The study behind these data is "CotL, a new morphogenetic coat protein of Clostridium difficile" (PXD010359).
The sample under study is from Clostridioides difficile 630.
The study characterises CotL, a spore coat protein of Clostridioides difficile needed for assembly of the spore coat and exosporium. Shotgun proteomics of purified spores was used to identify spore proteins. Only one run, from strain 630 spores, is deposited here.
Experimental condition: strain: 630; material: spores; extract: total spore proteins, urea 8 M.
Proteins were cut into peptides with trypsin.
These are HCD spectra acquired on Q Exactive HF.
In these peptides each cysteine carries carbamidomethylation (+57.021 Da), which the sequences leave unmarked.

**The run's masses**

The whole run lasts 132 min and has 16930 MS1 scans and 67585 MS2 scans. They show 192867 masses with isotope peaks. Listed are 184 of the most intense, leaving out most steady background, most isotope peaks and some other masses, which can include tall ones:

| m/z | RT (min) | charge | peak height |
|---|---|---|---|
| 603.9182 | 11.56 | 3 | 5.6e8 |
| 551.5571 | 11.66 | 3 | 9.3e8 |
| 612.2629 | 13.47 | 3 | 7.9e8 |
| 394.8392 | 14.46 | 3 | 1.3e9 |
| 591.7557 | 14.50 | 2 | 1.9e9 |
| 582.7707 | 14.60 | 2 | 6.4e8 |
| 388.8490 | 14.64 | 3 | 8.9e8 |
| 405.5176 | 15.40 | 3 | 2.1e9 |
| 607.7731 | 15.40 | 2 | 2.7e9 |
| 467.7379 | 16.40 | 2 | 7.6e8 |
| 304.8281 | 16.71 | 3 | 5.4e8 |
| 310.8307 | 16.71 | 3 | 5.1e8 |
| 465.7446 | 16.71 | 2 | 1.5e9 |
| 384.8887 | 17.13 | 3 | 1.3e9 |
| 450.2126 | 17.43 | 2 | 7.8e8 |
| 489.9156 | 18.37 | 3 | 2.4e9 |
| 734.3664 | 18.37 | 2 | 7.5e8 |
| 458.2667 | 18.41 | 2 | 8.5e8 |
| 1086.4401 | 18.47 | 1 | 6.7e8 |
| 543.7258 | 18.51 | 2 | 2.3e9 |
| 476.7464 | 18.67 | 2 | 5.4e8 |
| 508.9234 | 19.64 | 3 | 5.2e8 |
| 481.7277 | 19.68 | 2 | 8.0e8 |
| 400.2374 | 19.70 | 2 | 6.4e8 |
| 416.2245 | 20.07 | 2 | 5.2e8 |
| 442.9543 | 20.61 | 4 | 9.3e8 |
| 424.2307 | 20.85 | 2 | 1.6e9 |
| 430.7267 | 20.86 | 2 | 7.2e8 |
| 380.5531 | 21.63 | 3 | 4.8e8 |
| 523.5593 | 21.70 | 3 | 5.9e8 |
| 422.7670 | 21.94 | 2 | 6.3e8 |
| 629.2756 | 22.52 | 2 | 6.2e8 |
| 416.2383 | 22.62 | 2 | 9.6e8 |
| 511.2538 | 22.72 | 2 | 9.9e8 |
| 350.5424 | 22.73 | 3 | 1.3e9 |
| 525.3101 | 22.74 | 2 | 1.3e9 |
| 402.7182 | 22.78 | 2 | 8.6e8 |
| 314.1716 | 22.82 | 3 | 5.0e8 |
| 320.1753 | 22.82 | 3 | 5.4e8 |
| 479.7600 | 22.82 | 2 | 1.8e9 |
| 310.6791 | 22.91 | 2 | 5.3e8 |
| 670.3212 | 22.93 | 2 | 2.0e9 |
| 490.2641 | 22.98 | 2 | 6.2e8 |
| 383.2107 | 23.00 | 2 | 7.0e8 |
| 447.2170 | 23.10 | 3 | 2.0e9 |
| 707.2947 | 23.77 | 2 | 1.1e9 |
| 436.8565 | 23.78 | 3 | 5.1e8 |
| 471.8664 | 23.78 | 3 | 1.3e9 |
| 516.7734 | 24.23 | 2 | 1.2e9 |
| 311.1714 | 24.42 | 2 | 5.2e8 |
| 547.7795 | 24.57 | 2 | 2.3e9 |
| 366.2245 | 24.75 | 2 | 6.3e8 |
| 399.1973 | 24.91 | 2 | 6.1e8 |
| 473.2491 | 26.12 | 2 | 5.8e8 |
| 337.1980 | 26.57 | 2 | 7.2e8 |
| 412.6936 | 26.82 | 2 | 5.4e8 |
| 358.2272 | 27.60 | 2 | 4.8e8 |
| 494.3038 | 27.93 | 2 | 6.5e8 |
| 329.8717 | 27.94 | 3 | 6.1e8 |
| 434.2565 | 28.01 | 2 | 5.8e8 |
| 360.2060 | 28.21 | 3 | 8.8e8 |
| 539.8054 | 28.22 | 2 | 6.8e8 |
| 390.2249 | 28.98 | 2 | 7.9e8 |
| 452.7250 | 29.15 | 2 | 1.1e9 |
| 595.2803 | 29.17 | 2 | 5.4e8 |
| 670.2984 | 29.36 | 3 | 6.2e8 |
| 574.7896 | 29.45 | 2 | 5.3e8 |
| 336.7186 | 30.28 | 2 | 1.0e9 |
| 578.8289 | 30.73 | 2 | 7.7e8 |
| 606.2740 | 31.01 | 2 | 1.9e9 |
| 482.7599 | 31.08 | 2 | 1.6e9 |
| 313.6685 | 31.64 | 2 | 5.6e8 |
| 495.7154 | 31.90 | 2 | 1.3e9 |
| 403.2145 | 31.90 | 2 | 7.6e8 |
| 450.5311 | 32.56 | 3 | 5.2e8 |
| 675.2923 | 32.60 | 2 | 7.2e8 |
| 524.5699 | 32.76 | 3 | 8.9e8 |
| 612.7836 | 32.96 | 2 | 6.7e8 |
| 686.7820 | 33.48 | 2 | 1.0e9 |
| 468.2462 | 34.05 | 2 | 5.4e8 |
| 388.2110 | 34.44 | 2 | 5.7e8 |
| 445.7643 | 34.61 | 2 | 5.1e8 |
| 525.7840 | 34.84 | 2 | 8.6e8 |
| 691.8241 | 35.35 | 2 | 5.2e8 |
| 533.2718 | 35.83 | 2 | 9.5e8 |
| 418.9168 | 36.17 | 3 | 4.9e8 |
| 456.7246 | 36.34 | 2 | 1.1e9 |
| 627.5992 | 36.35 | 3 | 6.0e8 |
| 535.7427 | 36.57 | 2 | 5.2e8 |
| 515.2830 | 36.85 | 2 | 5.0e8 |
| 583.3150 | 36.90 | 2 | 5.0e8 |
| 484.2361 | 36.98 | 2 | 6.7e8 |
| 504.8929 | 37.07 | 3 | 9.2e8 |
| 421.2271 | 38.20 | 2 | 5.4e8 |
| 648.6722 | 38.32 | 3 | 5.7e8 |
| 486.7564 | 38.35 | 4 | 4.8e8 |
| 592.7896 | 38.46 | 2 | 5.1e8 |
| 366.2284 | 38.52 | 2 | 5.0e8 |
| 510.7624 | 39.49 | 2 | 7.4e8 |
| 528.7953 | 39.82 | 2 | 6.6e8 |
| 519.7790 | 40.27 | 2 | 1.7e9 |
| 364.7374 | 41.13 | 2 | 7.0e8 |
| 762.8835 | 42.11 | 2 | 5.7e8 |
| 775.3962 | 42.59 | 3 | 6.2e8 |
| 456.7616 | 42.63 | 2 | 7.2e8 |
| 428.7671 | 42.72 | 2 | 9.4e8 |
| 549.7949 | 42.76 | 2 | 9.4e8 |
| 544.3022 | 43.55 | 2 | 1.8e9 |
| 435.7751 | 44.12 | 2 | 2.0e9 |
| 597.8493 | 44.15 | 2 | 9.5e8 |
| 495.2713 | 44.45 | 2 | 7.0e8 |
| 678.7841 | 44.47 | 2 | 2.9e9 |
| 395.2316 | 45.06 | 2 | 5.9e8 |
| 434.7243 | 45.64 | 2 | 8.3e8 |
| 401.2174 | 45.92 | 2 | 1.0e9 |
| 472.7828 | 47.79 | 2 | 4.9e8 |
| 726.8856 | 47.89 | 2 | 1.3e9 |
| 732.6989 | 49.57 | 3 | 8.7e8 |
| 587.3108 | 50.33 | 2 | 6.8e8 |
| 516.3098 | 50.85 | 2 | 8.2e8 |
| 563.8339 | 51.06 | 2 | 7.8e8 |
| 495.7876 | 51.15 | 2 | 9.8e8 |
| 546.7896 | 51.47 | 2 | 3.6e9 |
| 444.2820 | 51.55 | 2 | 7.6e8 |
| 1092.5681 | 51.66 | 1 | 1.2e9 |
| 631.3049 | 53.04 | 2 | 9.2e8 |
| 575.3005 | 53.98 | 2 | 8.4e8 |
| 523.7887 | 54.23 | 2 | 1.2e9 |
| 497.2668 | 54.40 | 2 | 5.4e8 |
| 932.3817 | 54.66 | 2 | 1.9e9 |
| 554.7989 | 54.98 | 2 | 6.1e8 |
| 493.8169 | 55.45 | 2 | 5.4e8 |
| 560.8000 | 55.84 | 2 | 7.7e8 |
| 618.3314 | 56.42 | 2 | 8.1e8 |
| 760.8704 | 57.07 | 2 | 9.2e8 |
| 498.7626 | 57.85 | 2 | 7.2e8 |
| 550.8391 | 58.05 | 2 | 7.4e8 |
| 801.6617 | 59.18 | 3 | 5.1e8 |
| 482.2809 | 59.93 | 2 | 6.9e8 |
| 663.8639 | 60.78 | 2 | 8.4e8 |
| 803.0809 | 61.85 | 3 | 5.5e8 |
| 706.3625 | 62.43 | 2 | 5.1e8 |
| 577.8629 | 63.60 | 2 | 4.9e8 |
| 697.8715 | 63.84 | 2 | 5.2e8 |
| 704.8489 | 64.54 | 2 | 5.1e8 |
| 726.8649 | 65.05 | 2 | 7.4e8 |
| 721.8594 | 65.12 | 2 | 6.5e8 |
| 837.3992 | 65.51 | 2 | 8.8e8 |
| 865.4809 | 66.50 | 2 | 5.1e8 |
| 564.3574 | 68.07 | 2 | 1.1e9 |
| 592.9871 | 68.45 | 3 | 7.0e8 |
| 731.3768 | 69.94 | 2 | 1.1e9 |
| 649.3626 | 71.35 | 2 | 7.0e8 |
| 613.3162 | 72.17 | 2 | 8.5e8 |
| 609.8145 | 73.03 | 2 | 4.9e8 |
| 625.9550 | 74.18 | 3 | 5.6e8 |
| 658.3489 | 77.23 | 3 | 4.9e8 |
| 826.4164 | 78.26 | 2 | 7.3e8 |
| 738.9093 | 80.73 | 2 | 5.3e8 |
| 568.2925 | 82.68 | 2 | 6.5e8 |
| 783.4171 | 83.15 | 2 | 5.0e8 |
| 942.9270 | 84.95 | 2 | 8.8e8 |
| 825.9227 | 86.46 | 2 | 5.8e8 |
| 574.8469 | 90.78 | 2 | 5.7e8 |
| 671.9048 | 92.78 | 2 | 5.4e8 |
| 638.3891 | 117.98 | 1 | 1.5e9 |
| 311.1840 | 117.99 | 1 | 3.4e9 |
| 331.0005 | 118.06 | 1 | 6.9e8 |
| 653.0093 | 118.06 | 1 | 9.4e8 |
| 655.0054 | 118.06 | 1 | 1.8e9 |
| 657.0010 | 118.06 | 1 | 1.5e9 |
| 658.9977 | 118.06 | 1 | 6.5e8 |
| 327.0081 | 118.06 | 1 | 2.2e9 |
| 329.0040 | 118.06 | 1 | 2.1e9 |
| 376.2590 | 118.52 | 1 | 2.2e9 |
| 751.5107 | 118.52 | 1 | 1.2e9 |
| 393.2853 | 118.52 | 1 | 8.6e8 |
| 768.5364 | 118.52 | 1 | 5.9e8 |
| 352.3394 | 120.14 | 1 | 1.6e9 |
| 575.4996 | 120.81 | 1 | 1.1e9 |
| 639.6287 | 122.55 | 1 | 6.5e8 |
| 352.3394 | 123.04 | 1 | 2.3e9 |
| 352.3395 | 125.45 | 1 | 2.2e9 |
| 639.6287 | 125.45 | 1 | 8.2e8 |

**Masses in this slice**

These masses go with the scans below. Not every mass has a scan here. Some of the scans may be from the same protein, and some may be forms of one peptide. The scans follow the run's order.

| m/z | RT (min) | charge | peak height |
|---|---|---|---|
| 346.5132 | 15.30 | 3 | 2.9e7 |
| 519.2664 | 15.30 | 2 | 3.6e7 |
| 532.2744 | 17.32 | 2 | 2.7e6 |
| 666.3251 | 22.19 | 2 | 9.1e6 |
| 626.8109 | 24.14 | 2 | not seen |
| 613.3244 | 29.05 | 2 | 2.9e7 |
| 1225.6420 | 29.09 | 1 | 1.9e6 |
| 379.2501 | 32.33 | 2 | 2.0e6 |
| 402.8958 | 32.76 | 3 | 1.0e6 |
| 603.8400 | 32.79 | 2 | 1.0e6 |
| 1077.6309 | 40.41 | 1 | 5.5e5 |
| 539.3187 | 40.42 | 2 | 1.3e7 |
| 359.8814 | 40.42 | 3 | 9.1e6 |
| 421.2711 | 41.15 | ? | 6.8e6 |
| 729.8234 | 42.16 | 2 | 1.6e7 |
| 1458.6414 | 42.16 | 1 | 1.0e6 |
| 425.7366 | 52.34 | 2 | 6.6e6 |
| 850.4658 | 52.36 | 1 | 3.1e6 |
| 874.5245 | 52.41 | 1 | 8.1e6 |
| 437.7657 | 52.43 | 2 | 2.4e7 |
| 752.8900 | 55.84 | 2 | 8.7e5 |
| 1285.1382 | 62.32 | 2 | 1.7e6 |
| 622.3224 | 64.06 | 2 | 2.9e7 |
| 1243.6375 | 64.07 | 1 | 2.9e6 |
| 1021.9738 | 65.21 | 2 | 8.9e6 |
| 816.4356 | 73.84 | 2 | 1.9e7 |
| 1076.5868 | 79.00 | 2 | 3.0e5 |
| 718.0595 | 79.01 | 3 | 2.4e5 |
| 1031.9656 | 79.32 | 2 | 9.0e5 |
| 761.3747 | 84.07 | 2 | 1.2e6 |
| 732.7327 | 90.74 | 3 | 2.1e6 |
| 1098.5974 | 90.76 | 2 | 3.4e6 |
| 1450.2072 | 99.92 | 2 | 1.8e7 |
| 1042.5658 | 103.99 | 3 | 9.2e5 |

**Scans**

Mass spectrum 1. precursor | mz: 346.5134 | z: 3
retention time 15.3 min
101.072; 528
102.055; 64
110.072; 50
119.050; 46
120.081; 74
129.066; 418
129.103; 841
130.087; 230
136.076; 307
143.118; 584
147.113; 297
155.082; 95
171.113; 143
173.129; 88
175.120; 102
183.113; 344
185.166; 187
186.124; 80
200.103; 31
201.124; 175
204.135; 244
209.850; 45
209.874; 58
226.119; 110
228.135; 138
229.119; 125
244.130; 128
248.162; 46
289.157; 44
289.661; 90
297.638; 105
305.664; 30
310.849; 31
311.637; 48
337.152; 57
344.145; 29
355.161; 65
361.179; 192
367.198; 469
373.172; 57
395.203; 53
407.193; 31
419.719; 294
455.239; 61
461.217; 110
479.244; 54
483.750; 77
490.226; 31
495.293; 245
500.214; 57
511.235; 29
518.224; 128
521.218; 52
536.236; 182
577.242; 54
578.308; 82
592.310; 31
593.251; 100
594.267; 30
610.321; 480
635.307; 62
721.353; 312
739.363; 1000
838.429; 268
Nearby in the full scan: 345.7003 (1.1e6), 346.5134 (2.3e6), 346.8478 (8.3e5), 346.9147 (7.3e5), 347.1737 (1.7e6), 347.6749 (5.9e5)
First choice: AGAVEDKYGK, probability 99%
Source protein: Precursor of the S-layer proteins (slpA, Q183M8)
Annotation:
739.363  y6
129.103  y1-H2O
143.118  AV-CO internal
101.072  a2
610.321  y5
367.198  y3
129.066  b2
721.353  y6-H2O
136.076  imm Y
147.113  y1
419.719  y7(2+)
838.429  y7
495.293  y4
204.135  y2
130.087  y1-NH3
361.179  y6-H2O(2+)
536.236  EDKY internal
201.124  VE-CO internal
171.113  AV internal
228.135  GAV internal
244.130  DK internal
229.119  VE internal
186.124  y2-H2O
483.750  y9(2+)
355.161  EDK-H2O internal
102.055  imm E
455.239  y8(2+)
373.172  EDK internal
200.103  b3
592.310  y5-H2O
407.193  DKY internal
305.664  y5(2+)
344.145  VED internal

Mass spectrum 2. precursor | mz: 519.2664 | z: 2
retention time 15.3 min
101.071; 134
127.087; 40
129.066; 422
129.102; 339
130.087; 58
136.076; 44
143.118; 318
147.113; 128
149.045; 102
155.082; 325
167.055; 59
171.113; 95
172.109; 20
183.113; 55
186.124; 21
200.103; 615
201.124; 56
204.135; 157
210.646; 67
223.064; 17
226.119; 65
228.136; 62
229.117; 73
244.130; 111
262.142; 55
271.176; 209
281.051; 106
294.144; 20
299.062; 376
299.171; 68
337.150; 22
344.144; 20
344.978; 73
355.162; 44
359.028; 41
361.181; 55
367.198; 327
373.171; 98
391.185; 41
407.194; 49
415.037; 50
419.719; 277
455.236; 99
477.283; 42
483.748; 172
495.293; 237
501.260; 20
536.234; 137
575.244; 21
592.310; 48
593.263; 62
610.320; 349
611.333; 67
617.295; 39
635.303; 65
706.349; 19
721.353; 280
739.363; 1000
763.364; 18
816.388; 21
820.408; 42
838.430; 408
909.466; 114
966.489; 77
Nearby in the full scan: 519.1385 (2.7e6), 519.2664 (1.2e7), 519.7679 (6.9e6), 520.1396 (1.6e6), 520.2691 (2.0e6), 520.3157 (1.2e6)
Same neutral mass as scan 1, at another charge and at about the same time. Shared peaks include that scan's y3, y4, y5, y6, y7, y7(2+), y8(2+) and y9(2+).
First choice: AGAVEDKYGK, probability 99%
Source protein: Precursor of the S-layer proteins (slpA, Q183M8)
Annotation:
739.363  y6
200.103  b3
129.066  b2
838.430  y7
610.320  y5
129.102  y1-H2O
367.198  y3
143.118  AV-CO internal
721.353  y6-H2O
419.719  y7(2+)
495.293  y4
271.176  a4
483.748  y9(2+)
204.135  y2
536.234  EDKY internal
101.071  a2
147.113  y1
909.466  y8
244.130  DK internal
455.236  y8(2+)
373.171  EDK internal
171.113  AV internal
966.489  y9
229.117  VE internal
299.171  b4
228.136  GAV internal
130.087  y1-NH3
201.124  VE-CO internal
361.181  y6-H2O(2+)
407.194  DKY internal
592.310  y5-H2O
355.162  EDK-H2O internal
136.076  imm Y
477.283  y4-H2O
186.124  y2-H2O
816.388  b8-H2O
344.144  VED internal
172.109  a3

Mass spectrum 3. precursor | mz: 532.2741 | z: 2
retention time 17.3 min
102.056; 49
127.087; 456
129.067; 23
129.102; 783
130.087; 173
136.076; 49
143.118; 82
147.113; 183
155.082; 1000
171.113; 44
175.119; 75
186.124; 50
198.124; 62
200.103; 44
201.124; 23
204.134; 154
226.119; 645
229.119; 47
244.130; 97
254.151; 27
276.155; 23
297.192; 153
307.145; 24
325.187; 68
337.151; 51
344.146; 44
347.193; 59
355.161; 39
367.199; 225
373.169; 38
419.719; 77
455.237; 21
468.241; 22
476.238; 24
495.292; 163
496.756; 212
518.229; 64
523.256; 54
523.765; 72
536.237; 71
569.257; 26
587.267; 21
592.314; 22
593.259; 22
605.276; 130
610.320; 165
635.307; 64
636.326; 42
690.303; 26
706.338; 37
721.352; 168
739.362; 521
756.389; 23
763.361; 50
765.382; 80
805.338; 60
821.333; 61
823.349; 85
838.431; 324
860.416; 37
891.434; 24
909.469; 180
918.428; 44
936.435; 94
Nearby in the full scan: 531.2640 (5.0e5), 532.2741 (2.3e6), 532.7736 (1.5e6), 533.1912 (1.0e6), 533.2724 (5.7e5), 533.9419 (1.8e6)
Relative to scan 1, this peptide measures about 26.02 Da heavier. Recurring here: that scan's y2, y3, y4, y5, y6, y7, y7(2+) and y8(2+). Moved by the same mass: that scan's b2 to 155.082, b3 to 226.119.
First choice: (+26)-AGAVEDKYGK, probability 70%
Source protein: Precursor of the S-layer proteins (slpA, Q183M8), if the peptide is right
Annotation:
155.082  b2
129.102  y1-H2O
226.119  b3
739.362  y6
127.087  a2
838.431  y7
367.199  y3
147.113  y1
909.469  y8
130.087  y1-NH3
721.352  y6-H2O
610.320  y5
495.292  y4
204.134  y2
297.192  a4
244.130  DK internal
143.118  AV-CO internal
419.719  y7(2+)
523.765  precursor-NH3(2+)
536.237  EDKY internal
325.187  b4
198.124  a3
186.124  y2-H2O
136.076  imm Y
102.056  imm E
229.119  VE internal
171.113  AV internal
344.146  VED internal
860.416  b8
569.257  b6
201.124  VE-CO internal
129.067  GA internal
592.314  y5-H2O
455.237  y8(2+)

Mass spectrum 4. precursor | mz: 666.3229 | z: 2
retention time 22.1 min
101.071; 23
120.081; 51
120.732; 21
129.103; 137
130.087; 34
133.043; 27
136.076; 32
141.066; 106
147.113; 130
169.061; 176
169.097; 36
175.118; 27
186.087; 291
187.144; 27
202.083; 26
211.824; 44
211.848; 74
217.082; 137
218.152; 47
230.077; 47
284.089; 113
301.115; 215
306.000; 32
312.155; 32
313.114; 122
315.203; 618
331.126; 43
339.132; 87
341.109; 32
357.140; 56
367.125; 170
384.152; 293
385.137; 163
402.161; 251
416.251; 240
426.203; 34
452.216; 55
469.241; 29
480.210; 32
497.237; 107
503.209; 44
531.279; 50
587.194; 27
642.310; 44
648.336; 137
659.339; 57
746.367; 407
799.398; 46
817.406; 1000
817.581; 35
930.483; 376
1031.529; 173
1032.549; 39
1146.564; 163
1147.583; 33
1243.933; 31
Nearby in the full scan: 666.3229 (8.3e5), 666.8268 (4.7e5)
First choice: ANDTIASQDTPAK, probability 99%
Source protein: Precursor of the S-layer proteins (slpA, Q183M8)
Annotation:
817.406  y8
315.203  y3
746.367  y7
930.483  y9
384.152  b4-H2O
186.087  b2
402.161  b4
416.251  y4
301.115  b3
169.061  b2-NH3
1031.529  y10
385.137  b4-NH3
1146.564  y11
129.103  y1-H2O
217.082  DT internal
147.113  y1
313.114  NDT-H2O internal
284.089  b3-NH3
497.237  b5-H2O
659.339  y6
531.279  y5
218.152  y2
230.077  ND internal
799.398  y8-H2O
642.310  y6-NH3
331.126  NDT internal
169.097  PA internal
130.087  y1-NH3
202.083  ND-CO internal
101.071  imm Q

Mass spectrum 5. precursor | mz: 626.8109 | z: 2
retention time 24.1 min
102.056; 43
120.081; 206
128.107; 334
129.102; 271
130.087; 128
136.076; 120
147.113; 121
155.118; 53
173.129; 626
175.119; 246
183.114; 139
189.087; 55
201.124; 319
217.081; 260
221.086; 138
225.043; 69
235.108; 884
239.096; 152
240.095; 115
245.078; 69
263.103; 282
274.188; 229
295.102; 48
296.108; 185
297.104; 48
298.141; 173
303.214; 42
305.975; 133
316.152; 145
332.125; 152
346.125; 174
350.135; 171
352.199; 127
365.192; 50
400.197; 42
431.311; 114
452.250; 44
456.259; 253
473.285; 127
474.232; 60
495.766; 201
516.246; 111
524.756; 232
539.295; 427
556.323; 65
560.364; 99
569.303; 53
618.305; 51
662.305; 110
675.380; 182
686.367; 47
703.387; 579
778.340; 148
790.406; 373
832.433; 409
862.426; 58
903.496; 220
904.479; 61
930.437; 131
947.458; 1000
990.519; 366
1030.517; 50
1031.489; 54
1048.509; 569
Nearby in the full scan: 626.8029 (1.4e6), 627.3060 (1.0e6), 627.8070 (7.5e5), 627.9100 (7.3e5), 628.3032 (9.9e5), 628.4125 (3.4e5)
First choice: DFSLDDEKRK, probability 99%
Source protein: ABC-type transport system, permease (CD630_15270, Q18C46)
Annotation:
235.108  a2
790.406  y6
990.519  y8
263.103  b2
129.102  y1-H2O
903.496  y7
120.081  imm F
495.766  y8(2+)
675.380  y5
298.141  SLD-H2O internal
350.135  b3
332.125  b3-H2O
316.152  SLD internal
130.087  y1-NH3
147.113  y1
431.311  y3
569.303  y9(2+)
618.305  precursor-NH3(2+)
452.250  y7(2+)
102.056  imm E
303.214  y2

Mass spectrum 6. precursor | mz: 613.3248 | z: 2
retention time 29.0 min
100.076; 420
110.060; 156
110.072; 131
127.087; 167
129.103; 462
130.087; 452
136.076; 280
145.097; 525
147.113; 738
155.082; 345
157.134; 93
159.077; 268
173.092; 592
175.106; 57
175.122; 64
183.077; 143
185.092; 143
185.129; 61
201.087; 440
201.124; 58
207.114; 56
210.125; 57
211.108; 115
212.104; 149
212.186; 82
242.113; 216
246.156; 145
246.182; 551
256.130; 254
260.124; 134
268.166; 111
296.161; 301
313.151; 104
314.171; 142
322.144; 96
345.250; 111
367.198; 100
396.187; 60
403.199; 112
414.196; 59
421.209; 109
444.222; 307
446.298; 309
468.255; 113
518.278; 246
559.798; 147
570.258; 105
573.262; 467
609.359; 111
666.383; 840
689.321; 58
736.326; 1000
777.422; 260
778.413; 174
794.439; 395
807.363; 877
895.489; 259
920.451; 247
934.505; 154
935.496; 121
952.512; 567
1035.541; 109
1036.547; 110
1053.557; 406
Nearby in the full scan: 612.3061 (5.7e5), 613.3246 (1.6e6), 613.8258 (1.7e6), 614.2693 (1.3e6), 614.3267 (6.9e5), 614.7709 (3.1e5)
First choice: ATTGTQGYTVVK, probability 99%
Source protein: Precursor of the S-layer proteins (slpA, Q183M8)
Annotation:
666.383  y6
147.113  y1
173.092  b2
952.512  y9
246.182  y2
145.097  a2
129.103  y1-H2O
130.087  y1-NH3
1053.557  y10
794.439  y7
155.082  b2-H2O
446.298  y4
136.076  imm Y
159.077  TG internal
777.422  y7-NH3
895.489  y8
256.130  b3-H2O
518.278  y10-H2O(2+)
242.113  TTG-H2O internal
934.505  y9-H2O
260.124  TTG internal
609.359  y5
345.250  y3
1036.547  y10-H2O 13C
421.209  GYTV internal
1035.541  y10-H2O
313.151  b4-H2O
414.196  b5-H2O
201.124  TV internal

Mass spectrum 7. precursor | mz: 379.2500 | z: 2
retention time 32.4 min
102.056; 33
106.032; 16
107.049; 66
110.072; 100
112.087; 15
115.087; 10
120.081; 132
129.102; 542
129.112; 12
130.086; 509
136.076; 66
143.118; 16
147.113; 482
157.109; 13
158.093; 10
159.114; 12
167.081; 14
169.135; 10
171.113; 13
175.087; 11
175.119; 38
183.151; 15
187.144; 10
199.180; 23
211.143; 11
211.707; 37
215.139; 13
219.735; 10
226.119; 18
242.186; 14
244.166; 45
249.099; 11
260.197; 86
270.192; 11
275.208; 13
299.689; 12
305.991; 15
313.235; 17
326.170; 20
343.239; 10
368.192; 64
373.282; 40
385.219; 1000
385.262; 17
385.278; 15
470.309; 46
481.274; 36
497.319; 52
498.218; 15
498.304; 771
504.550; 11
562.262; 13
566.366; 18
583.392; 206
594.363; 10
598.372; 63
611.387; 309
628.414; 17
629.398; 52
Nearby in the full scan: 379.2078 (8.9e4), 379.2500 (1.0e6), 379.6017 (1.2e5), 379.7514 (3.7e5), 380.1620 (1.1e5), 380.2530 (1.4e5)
First choice: unidentified

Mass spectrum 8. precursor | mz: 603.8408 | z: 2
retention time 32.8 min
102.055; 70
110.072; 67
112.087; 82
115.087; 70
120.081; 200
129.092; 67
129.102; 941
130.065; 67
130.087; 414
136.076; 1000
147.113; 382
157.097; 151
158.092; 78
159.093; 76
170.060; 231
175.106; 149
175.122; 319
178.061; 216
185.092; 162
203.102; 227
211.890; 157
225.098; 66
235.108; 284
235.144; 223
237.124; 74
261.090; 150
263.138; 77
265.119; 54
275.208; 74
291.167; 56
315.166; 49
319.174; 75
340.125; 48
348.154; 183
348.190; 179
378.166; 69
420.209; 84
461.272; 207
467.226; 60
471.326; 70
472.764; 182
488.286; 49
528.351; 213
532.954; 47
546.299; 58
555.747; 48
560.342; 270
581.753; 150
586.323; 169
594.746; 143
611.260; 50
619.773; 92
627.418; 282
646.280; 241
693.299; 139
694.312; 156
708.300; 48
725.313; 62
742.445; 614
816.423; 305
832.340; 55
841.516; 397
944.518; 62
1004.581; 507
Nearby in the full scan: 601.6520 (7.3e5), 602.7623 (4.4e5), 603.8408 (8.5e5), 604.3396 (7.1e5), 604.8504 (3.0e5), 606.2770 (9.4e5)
First choice: TTYVDVGPVKK, probability 99%
Source protein: ABC-type transport system, permease (CD630_15270, Q18C46)
Annotation:
136.076  imm Y
129.102  y1-H2O
742.445  y7
1004.581  y9
130.087  y1-NH3
841.516  y8
147.113  y1
627.418  y6
203.102  b2
235.144  YV-CO internal
528.351  y5
348.154  b3-H2O
185.092  b2-H2O
157.097  VG internal
175.106  a2
263.138  YV internal
275.208  y2
237.124  TY-CO internal
471.326  y4
378.166  YVD internal
265.119  TY internal

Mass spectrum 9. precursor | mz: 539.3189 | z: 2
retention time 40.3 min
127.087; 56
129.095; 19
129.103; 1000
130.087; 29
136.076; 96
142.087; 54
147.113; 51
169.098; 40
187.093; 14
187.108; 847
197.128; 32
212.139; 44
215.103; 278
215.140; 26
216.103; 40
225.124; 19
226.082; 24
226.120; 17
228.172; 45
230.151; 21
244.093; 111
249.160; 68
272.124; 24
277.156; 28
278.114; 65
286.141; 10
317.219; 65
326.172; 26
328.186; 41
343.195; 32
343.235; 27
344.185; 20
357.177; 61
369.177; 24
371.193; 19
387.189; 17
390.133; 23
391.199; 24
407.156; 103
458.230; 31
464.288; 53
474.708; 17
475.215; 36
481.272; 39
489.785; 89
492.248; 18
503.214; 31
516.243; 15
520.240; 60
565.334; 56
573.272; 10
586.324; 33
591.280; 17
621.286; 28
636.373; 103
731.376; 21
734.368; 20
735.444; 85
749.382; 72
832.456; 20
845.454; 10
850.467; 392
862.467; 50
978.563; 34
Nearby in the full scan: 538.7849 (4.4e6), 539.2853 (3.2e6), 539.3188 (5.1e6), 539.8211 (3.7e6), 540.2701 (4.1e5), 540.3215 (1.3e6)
First choice: VKDVATFGLK, probability 99%
Source protein: Precursor of the S-layer proteins (slpA, Q183M8)
Annotation:
129.103  y1-H2O
850.467  y8
636.373  y6
489.785  y9(2+)
735.444  y7
317.219  y3
565.334  y5
464.288  y4
147.113  y1
228.172  b2
481.272  y9-NH3(2+)
978.563  y9
343.195  b3
130.087  y1-NH3
326.172  b3-NH3
832.456  y8-H2O
387.189  DVAT internal
286.141  DVA internal

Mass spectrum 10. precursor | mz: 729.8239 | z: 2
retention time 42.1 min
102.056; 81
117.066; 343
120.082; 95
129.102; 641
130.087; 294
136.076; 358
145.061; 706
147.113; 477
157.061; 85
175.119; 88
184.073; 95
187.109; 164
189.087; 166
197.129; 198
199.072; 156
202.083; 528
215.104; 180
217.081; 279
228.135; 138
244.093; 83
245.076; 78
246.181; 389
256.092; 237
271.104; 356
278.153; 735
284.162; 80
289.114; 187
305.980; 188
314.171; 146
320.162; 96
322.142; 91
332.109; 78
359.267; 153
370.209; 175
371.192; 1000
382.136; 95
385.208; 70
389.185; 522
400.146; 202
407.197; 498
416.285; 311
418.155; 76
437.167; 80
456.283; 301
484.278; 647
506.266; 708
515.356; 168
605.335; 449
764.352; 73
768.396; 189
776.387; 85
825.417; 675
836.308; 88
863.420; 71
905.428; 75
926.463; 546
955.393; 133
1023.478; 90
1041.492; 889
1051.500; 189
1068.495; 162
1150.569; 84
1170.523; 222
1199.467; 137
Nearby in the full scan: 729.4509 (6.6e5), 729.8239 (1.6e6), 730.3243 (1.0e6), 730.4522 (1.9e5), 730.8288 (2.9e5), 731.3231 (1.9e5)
First choice: SGGSEDTGYVVEMK, probability 99%
Source protein: Precursor of the S-layer proteins (slpA, Q183M8)
Annotation:
1041.492  y9
278.153  y2
506.266  y4
145.061  b2
825.417  y7
129.102  y1-H2O
926.463  y8
202.083  b3
389.185  y3-H2O
407.197  y3
147.113  y1
605.335  y5
136.076  imm Y
271.104  b4-H2O
117.066  a2
130.087  y1-NH3
217.081  SE internal
1170.523  y10
400.146  b5-H2O
768.396  y6
289.114  b4
189.087  SE-CO internal
199.072  SE-H2O internal
320.162  GYV internal
184.073  b3-H2O
322.142  TGY internal
1023.478  y9-H2O
836.308  b9-H2O
102.056  imm E
437.167  DTGY internal
245.076  ED internal
332.109  SED internal
418.155  b5

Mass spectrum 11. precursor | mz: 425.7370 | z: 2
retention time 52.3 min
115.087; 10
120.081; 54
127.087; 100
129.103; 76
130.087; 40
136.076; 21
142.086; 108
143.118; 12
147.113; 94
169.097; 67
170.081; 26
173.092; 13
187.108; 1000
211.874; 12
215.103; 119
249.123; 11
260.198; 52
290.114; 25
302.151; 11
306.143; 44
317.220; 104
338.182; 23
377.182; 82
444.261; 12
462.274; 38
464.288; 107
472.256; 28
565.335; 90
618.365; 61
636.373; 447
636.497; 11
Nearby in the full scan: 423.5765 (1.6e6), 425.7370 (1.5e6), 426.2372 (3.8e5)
Against scan 9, the neutral mass is about 227.16 Da lighter. Recurring here: that scan's y1, y3, y4, y5 and y6.
First choice: DVATFGLK, probability 99%
Source protein: Precursor of the S-layer proteins (slpA, Q183M8)
Annotation:
187.108  a2
636.373  y6
215.103  b2
464.288  y4
317.220  y3
147.113  y1
565.335  y5
377.182  ATFG internal
129.103  y1-H2O
618.365  y6-H2O
120.081  imm F
260.198  y2
306.143  TFG internal
130.087  y1-NH3
173.092  AT internal
249.123  TF internal

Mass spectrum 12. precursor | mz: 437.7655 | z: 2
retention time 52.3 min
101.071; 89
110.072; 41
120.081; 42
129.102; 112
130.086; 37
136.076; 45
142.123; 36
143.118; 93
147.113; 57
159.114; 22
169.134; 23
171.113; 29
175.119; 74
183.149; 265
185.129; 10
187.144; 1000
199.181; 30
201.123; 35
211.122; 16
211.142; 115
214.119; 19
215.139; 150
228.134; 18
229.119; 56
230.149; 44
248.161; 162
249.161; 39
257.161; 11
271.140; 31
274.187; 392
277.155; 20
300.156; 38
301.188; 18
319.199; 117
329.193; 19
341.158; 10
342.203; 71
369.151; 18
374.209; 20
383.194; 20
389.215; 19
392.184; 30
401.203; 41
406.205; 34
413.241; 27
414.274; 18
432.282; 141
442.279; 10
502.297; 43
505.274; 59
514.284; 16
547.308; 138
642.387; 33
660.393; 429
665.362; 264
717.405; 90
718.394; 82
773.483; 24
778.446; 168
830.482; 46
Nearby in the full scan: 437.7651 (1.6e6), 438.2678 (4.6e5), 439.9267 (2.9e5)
First choice: TLIDIATK, probability 99%
Source protein: Precursor of the S-layer proteins (slpA, Q183M8)
Annotation:
187.144  a2
660.393  y6
248.161  y2
215.139  b2
432.282  y4
547.308  y5
319.199  y3
129.102  y1-H2O
342.203  LID internal
147.113  y1
229.119  ID internal
230.149  y2-H2O
401.203  DIAT internal
300.156  DIA internal
130.086  y1-NH3
201.123  ID-CO internal
642.387  y6-H2O
413.241  IDIA internal
773.483  y7
301.188  y3-H2O
414.274  y4-H2O
185.129  IA internal

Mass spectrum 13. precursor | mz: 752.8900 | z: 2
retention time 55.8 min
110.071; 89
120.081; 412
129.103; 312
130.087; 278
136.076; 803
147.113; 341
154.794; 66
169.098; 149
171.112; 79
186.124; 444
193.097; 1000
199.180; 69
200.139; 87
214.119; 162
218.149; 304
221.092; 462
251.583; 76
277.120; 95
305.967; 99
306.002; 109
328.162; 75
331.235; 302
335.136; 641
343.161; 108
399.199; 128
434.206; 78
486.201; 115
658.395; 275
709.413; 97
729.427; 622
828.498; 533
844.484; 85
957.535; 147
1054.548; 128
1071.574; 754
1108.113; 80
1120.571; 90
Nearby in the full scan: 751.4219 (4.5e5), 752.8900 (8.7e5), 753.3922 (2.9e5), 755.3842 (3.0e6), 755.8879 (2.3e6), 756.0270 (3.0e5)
First choice: GYNVNEVANNVIAK, probability 99%
Source protein: ABC-type transport system, permease (CD630_15270, Q18C46)
Annotation:
193.097  a2
136.076  imm Y
1071.574  y10
335.136  b3
729.427  y7
828.498  y8
221.092  b2
186.124  NV-CO internal
147.113  y1
129.103  y1-H2O
218.149  y2
331.235  y3
130.087  y1-NH3
658.395  y6
214.119  NV internal
957.535  y9
399.199  VANN internal
1054.548  y10-NH3
343.161  VNE internal
200.139  y2-H2O
171.112  VA internal
434.206  b4
328.162  NVN internal

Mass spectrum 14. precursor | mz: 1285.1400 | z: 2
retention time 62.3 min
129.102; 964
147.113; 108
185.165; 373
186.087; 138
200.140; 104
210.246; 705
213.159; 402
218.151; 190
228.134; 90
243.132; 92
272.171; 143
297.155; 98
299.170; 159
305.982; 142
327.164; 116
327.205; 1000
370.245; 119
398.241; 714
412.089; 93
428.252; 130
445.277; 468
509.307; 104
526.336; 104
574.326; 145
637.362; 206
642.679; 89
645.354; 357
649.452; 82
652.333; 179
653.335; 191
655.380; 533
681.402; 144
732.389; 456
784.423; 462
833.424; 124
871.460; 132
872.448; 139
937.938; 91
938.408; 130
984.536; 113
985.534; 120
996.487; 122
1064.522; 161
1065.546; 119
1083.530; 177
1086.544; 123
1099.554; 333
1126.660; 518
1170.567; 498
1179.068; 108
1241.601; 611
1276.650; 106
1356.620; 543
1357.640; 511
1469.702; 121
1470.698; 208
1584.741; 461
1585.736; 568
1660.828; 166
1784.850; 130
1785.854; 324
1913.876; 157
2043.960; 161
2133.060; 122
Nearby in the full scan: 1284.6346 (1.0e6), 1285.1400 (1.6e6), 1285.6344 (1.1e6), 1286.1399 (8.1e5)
First choice: VINAKEESIDIDASSYTSAENLAK picked at isotope +1, probability 99%
Source protein: Precursor of the S-layer proteins (slpA, Q183M8)
Annotation:
327.205  b3
129.102  y1-H2O
398.241  b4
1241.601  y12
1585.736  y15 13C
1356.620  y13
655.380  b6
1170.567  y11
445.277  y4
784.423  b7
1584.741  y15
732.389  y7
213.159  b2
185.165  a2
645.354  y6
1099.554  b10
1785.854  y17 13C
1470.698  y14 13C
637.362  b6-H2O
218.151  y2
1083.530  y10
299.170  INA internal
1913.876  y18
574.326  y5
186.087  NA internal
871.460  b8
1784.850  y17
428.252  y4-NH3
833.424  y8
996.487  y9
1469.702  y14
985.534  b9 13C
370.245  a4
984.536  b9
147.113  y1
200.140  y2-H2O
526.336  b5
509.307  b5-NH3
228.134  IN internal

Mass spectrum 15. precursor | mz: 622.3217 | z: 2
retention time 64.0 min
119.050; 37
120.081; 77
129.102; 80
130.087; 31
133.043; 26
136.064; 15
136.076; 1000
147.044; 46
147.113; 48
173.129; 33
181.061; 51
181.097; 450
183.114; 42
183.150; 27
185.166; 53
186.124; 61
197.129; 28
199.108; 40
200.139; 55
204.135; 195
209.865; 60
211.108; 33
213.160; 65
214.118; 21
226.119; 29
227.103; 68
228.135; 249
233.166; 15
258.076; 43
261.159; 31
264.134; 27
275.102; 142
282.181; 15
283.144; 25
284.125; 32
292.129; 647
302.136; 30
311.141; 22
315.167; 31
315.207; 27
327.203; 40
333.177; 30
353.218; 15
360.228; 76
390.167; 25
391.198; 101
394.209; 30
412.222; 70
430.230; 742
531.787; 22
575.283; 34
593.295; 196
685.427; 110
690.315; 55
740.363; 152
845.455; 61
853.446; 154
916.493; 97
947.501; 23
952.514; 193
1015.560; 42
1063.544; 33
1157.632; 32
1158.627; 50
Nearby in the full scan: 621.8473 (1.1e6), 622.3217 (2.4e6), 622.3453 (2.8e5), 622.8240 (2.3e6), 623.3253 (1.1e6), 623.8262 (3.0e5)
First choice: YQVIFYPEGK, probability 99%
Source protein: Precursor of the S-layer proteins (slpA, Q183M8)
Annotation:
136.076  imm Y
430.230  y4
292.129  b2
593.295  y5
204.135  y2
952.514  y8
853.446  y7
740.363  y6
275.102  b2-NH3
391.198  b3
129.102  y1-H2O
120.081  imm F
360.228  VIF internal
412.222  y4-H2O
227.103  PE internal
213.160  VI internal
186.124  y2-H2O
185.166  VI-CO internal
147.113  y1
199.108  PE-CO internal
575.283  y5-H2O
1063.544  y9-NH3
284.125  PEG internal
130.087  y1-NH3
261.159  IF internal
315.167  y3-H2O
333.177  y3
264.134  a2
283.144  FY-CO internal
390.167  YPE internal
531.787  y9-H2O(2+)
311.141  FY internal
233.166  IF-CO internal
Probable second peptide in the scan: INVACPQSLLK (2+), giving b2 228.135, b3 327.203, y6 685.427, y7 845.455, y8 916.493, y9 1015.560

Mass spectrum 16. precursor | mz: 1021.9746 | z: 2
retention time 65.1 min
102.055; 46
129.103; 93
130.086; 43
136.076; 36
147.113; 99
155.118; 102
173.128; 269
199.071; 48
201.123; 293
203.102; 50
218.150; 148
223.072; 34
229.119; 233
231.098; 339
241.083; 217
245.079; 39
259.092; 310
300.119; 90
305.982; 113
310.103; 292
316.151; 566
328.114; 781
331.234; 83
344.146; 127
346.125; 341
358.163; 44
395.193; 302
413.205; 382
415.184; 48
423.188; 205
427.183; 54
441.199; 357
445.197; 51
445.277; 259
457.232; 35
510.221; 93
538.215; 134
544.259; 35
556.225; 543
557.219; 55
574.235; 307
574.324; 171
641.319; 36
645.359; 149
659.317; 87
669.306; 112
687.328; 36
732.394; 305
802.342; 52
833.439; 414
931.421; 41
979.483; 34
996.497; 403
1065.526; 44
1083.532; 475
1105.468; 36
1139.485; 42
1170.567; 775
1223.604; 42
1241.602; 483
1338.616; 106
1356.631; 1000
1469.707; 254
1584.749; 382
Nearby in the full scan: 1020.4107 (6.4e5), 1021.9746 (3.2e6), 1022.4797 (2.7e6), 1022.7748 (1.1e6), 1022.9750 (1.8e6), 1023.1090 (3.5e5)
First choice: EESIDIDASSYTSAENLAK, probability 99%
Source protein: Precursor of the S-layer proteins (slpA, Q183M8)
Annotation:
1356.631  y13
328.114  b3-H2O
1170.567  y11
316.151  SID internal
556.225  b5-H2O
1241.602  y12
1083.532  y10
833.439  y8
996.497  y9
1584.749  y15
441.199  b4-H2O
346.125  b3
231.098  a2
259.092  b2
574.235  b5
732.394  y7
201.123  y2-NH3
445.277  y4
1469.707  y14
229.119  ID internal
241.083  b2-H2O
423.188  YTSA internal
574.324  y5
645.359  y6
218.150  y2
344.146  DID internal
669.306  b6-H2O
1338.616  y13-H2O
147.113  y1
129.103  y1-H2O
331.234  y3
802.342  b7
415.184  DIDA internal
102.055  a1
1065.526  y10-H2O
130.086  y1-NH3
1223.604  y12-H2O
687.328  b6
136.076  imm Y
457.232  IDID internal
979.483  y9-NH3

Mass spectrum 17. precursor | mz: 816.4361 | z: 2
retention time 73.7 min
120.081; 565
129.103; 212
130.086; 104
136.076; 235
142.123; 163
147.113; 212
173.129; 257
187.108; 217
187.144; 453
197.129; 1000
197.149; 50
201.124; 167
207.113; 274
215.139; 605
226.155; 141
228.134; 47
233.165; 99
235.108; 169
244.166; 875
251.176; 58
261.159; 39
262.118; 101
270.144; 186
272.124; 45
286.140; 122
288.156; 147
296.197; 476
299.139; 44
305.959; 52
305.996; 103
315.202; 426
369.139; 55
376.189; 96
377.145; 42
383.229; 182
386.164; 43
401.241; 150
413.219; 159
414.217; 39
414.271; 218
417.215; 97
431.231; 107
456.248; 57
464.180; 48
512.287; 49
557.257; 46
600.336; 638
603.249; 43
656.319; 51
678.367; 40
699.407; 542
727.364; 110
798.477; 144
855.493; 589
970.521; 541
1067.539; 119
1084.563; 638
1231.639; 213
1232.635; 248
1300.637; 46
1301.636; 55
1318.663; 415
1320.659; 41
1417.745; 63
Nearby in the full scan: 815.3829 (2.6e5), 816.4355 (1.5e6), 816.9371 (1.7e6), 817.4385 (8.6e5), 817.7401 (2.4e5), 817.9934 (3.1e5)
First choice: ITVSFNDGVVGEVAPK, probability 99%
Source protein: Precursor of the S-layer proteins (slpA, Q183M8)
Annotation:
197.129  b2-H2O
244.166  y2
600.336  y6
1084.563  y11
215.139  b2
855.493  y9
120.081  imm F
699.407  y7
970.521  y10
296.197  b3-H2O
187.144  a2
315.202  y3
1318.663  y13
207.113  SF-CO internal
173.129  TV-CO internal
1232.635  y12 13C
414.271  y4
187.108  VS internal
1231.639  y12
147.113  y1
129.103  y1-H2O
270.144  TVS-H2O internal
383.229  b4-H2O
235.108  SF internal
201.124  TV internal
401.241  b4
288.156  TVS internal
798.477  y8
226.155  y2-H2O
286.140  VGE internal
1067.539  y11-NH3
130.086  y1-NH3
262.118  FN internal
1417.745  y14
1301.636  y13-NH3
464.180  SFND internal
1300.637  b13-NH3
272.124  DGV internal
386.164  NDGV internal
377.145  FND internal

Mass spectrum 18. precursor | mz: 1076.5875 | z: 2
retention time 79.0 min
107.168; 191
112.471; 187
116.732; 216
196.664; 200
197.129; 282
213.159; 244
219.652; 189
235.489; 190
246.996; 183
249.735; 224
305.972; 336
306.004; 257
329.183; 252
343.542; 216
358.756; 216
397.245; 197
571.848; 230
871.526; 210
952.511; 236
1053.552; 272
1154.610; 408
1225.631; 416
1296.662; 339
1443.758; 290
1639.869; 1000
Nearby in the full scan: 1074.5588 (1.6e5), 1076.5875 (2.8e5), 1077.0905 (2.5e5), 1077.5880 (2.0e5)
First choice: VLASAAPVFAATTGTQGYTVVK, probability 90%
Source protein: Precursor of the S-layer proteins (slpA, Q183M8)
Annotation:
1639.869  y16
1225.631  y12
1154.610  y11
1296.662  y13
1443.758  y14
197.129  PV internal
1053.552  y10
213.159  b2
952.511  y9

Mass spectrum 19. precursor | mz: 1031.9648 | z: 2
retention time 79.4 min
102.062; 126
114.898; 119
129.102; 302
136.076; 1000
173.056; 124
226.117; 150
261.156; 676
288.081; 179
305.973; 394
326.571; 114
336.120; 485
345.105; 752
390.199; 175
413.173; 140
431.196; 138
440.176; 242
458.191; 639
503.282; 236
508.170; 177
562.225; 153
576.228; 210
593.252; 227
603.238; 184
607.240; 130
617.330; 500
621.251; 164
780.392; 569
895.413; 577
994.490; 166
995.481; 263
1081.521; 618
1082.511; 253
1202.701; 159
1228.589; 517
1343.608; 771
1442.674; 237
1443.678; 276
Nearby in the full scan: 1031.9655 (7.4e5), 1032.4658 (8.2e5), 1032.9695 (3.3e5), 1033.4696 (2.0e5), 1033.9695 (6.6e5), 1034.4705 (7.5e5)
First choice: LGDGDYVDFSVDYNLENK, probability 99%
Source protein: Precursor of the S-layer proteins (slpA, Q183M8)
Annotation:
136.076  imm Y
1343.608  y11
345.105  GDGD internal
261.156  y2
458.191  b5
1081.521  y9
895.413  y7
780.392  y6
1228.589  y10
617.330  y5
336.120  GDY internal
129.102  y1-H2O
1443.678  y12 13C
440.176  b5-H2O
1442.674  y12
503.282  y4
603.238  b6-H2O
288.081  DGD internal
390.199  y3
994.490  y8
621.251  b6
173.056  GD internal

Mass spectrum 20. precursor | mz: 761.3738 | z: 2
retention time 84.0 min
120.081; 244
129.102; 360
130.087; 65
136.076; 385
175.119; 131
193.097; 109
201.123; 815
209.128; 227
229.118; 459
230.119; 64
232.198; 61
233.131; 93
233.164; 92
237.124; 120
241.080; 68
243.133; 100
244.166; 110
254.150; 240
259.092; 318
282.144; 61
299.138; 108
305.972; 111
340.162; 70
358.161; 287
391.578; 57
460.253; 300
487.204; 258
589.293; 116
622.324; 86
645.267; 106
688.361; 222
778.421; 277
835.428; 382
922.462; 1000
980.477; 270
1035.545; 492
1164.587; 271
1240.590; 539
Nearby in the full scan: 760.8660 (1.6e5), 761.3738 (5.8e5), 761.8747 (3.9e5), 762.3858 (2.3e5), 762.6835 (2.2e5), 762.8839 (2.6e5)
First choice: DLEELSFVEGVER, probability 99%
Source protein: ABC-type transport system, permease (CD630_15270, Q18C46)
Annotation:
922.462  y8
201.123  a2
1035.545  y9
229.118  b2
835.428  y7
259.092  EE internal
460.253  y4
358.161  b3
1164.587  y10
487.204  b4
120.081  imm F
688.361  y6
175.119  y1
589.293  y5
243.133  LE internal
241.080  EE-H2O internal
230.119  b2 13C

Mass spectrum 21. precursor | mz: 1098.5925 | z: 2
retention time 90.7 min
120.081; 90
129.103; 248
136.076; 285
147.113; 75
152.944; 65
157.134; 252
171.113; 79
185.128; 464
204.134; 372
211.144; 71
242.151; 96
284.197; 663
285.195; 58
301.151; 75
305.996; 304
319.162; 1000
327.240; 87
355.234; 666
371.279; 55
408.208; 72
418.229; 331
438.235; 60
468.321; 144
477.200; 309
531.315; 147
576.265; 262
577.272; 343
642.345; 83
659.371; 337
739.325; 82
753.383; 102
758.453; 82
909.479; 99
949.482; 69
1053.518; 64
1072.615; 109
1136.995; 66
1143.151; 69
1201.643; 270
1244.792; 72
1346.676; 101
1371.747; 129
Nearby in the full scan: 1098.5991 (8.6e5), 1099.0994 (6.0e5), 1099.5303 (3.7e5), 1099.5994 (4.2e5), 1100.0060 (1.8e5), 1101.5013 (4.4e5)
First choice: AIVALQNDGIESNLVQLVN(deam)GK, probability 99%
Source protein: Precursor of the S-layer proteins (slpA, Q183M8)
Annotation:
319.162  y3
355.234  b4
284.197  b3
185.128  b2
204.134  y2
659.371  y6
418.229  y4
1201.643  y11
157.134  a2
129.103  y1-H2O
531.315  y5
468.321  b5
1371.747  y13
242.151  LQ internal
327.240  a4
642.345  y6-NH3
171.113  VA internal
147.113  y1
301.151  y3-H2O

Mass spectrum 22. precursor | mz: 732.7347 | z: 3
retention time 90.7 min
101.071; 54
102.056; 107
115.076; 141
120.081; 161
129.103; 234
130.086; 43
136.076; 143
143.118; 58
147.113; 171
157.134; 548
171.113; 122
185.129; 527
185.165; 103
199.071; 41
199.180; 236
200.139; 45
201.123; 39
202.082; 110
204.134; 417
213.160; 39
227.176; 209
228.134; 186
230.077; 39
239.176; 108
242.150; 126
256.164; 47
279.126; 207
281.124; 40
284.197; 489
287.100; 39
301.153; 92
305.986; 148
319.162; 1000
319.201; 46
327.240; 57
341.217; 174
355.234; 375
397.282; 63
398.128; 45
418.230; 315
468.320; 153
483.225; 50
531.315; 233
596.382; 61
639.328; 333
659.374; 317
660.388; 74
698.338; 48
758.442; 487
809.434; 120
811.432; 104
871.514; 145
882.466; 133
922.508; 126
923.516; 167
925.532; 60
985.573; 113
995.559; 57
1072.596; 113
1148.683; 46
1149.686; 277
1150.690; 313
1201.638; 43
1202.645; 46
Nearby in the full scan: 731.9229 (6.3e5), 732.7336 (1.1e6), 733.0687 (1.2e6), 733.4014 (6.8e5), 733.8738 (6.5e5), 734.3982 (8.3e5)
The same neutral mass as scan 21, at another charge and at about the same time. Recurring here: that scan's b5, y1, y2, y3, y4, y5, y6 and y11.
First choice: AIVALQNDGIESNLVQLVN(deam)GK, probability 99%
Source protein: Precursor of the S-layer proteins (slpA, Q183M8)
Annotation:
319.162  y3
157.134  a2
185.129  b2
284.197  b3
758.442  y7
204.134  y2
355.234  b4
659.374  y6
418.230  y4
129.103  y1-H2O
531.315  y5
228.134  NL internal
341.217  LVQ internal
147.113  y1
468.320  b5
882.466  b9
242.150  LQ internal
171.113  VA internal
985.573  y9
1072.596  y10
202.082  SN internal
102.056  imm E
185.165  IV-CO internal
301.153  y3-H2O
397.282  IVAL internal
596.382  b6
143.118  VA-CO internal
327.240  a4
995.559  b10
101.071  imm Q
1202.645  y11 13C
200.139  NL-CO internal
130.086  y1-NH3
1201.638  y11
287.100  NDG internal
213.160  IV internal
230.077  ND internal

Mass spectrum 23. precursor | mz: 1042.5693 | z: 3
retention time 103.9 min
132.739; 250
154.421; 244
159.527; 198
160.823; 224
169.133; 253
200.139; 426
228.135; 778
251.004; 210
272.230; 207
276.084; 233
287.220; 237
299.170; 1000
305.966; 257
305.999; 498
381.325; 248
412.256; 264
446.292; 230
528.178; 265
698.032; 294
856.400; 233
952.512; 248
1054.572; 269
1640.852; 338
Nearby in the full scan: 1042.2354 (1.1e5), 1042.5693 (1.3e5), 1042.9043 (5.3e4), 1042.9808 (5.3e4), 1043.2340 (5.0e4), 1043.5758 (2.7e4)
First choice: NIAIAMSGLTVLASAAPVFAATTGTQGYTVVK picked at isotope +2, probability 60%
Source protein: Precursor of the S-layer proteins (slpA, Q183M8), if the peptide is right
Annotation:
299.170  b3
228.135  b2
200.139  a2
1054.572  b11-NH3
412.256  b4
952.512  y9
446.292  y4

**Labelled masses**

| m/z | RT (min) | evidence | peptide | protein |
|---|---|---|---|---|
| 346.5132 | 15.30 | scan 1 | AGAVEDKYGK | slpA |
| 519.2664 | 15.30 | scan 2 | AGAVEDKYGK | slpA |
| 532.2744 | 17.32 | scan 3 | (+26)-AGAVEDKYGK (uncertain) | slpA, if the peptide is right |
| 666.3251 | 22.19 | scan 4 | ANDTIASQDTPAK | slpA |
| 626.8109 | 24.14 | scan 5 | DFSLDDEKRK | ABC-type transport system, permease (Q18C46) |
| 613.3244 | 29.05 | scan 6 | ATTGTQGYTVVK | slpA |
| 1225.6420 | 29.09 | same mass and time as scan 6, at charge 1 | ATTGTQGYTVVK | slpA |
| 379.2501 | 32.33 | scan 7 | unknown | - |
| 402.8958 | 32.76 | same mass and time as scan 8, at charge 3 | TTYVDVGPVKK | ABC-type transport system, permease (Q18C46) |
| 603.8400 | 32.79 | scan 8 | TTYVDVGPVKK | ABC-type transport system, permease (Q18C46) |
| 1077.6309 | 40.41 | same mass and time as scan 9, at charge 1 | VKDVATFGLK | slpA |
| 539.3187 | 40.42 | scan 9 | VKDVATFGLK | slpA |
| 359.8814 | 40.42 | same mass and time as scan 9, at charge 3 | VKDVATFGLK | slpA |
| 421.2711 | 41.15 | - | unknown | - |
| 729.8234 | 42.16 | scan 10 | SGGSEDTGYVVEMK | slpA |
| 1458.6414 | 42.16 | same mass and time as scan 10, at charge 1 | SGGSEDTGYVVEMK | slpA |
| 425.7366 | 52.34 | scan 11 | DVATFGLK | slpA |
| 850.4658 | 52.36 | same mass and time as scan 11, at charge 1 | DVATFGLK | slpA |
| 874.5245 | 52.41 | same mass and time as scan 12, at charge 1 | TLIDIATK | slpA |
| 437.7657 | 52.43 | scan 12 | TLIDIATK | slpA |
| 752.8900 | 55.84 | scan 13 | GYNVNEVANNVIAK | ABC-type transport system, permease (Q18C46) |
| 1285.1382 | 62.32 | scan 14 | VINAKEESIDIDASSYTSAENLAK picked at isotope +1 | slpA |
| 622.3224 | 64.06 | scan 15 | YQVIFYPEGK | slpA |
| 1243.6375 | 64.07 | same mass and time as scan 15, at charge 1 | YQVIFYPEGK | slpA |
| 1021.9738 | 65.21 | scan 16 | EESIDIDASSYTSAENLAK | slpA |
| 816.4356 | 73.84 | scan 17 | ITVSFNDGVVGEVAPK | slpA |
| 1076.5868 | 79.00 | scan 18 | VLASAAPVFAATTGTQGYTVVK | slpA |
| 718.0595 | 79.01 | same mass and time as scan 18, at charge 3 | VLASAAPVFAATTGTQGYTVVK | slpA |
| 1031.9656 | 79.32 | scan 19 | LGDGDYVDFSVDYNLENK | slpA |
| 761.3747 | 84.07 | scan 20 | DLEELSFVEGVER | ABC-type transport system, permease (Q18C46) |
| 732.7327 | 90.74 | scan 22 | AIVALQNDGIESNLVQLVN(deam)GK | slpA |
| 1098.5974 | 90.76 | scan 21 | AIVALQNDGIESNLVQLVN(deam)GK | slpA |
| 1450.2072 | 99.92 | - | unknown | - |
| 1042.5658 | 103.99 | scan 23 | NIAIAMSGLTVLASAAPVFAATTGTQGYTVVK picked at isotope +2 (uncertain) | slpA, if the peptide is right |

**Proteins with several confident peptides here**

- Scans 1, 2, 4, 6, 9, 10, 11, 12, 14, 15, 16, 17, 18, 19, 21 and 22: 14 peptides of Precursor of the S-layer proteins (slpA, Q183M8). These scans cover residues 15-36, 58-73, 99-116, 138-145, 170-203, 271-294, 309-339 and 346-358 of its 719 residues. Scans 3 and 23 may belong here too.
- Scans 5, 8, 13 and 20: 4 peptides of ABC-type transport system, permease (CD630_15270, Q18C46). These scans cover residues 85-97, 121-131, 142-151 and 241-254 of its 410 residues.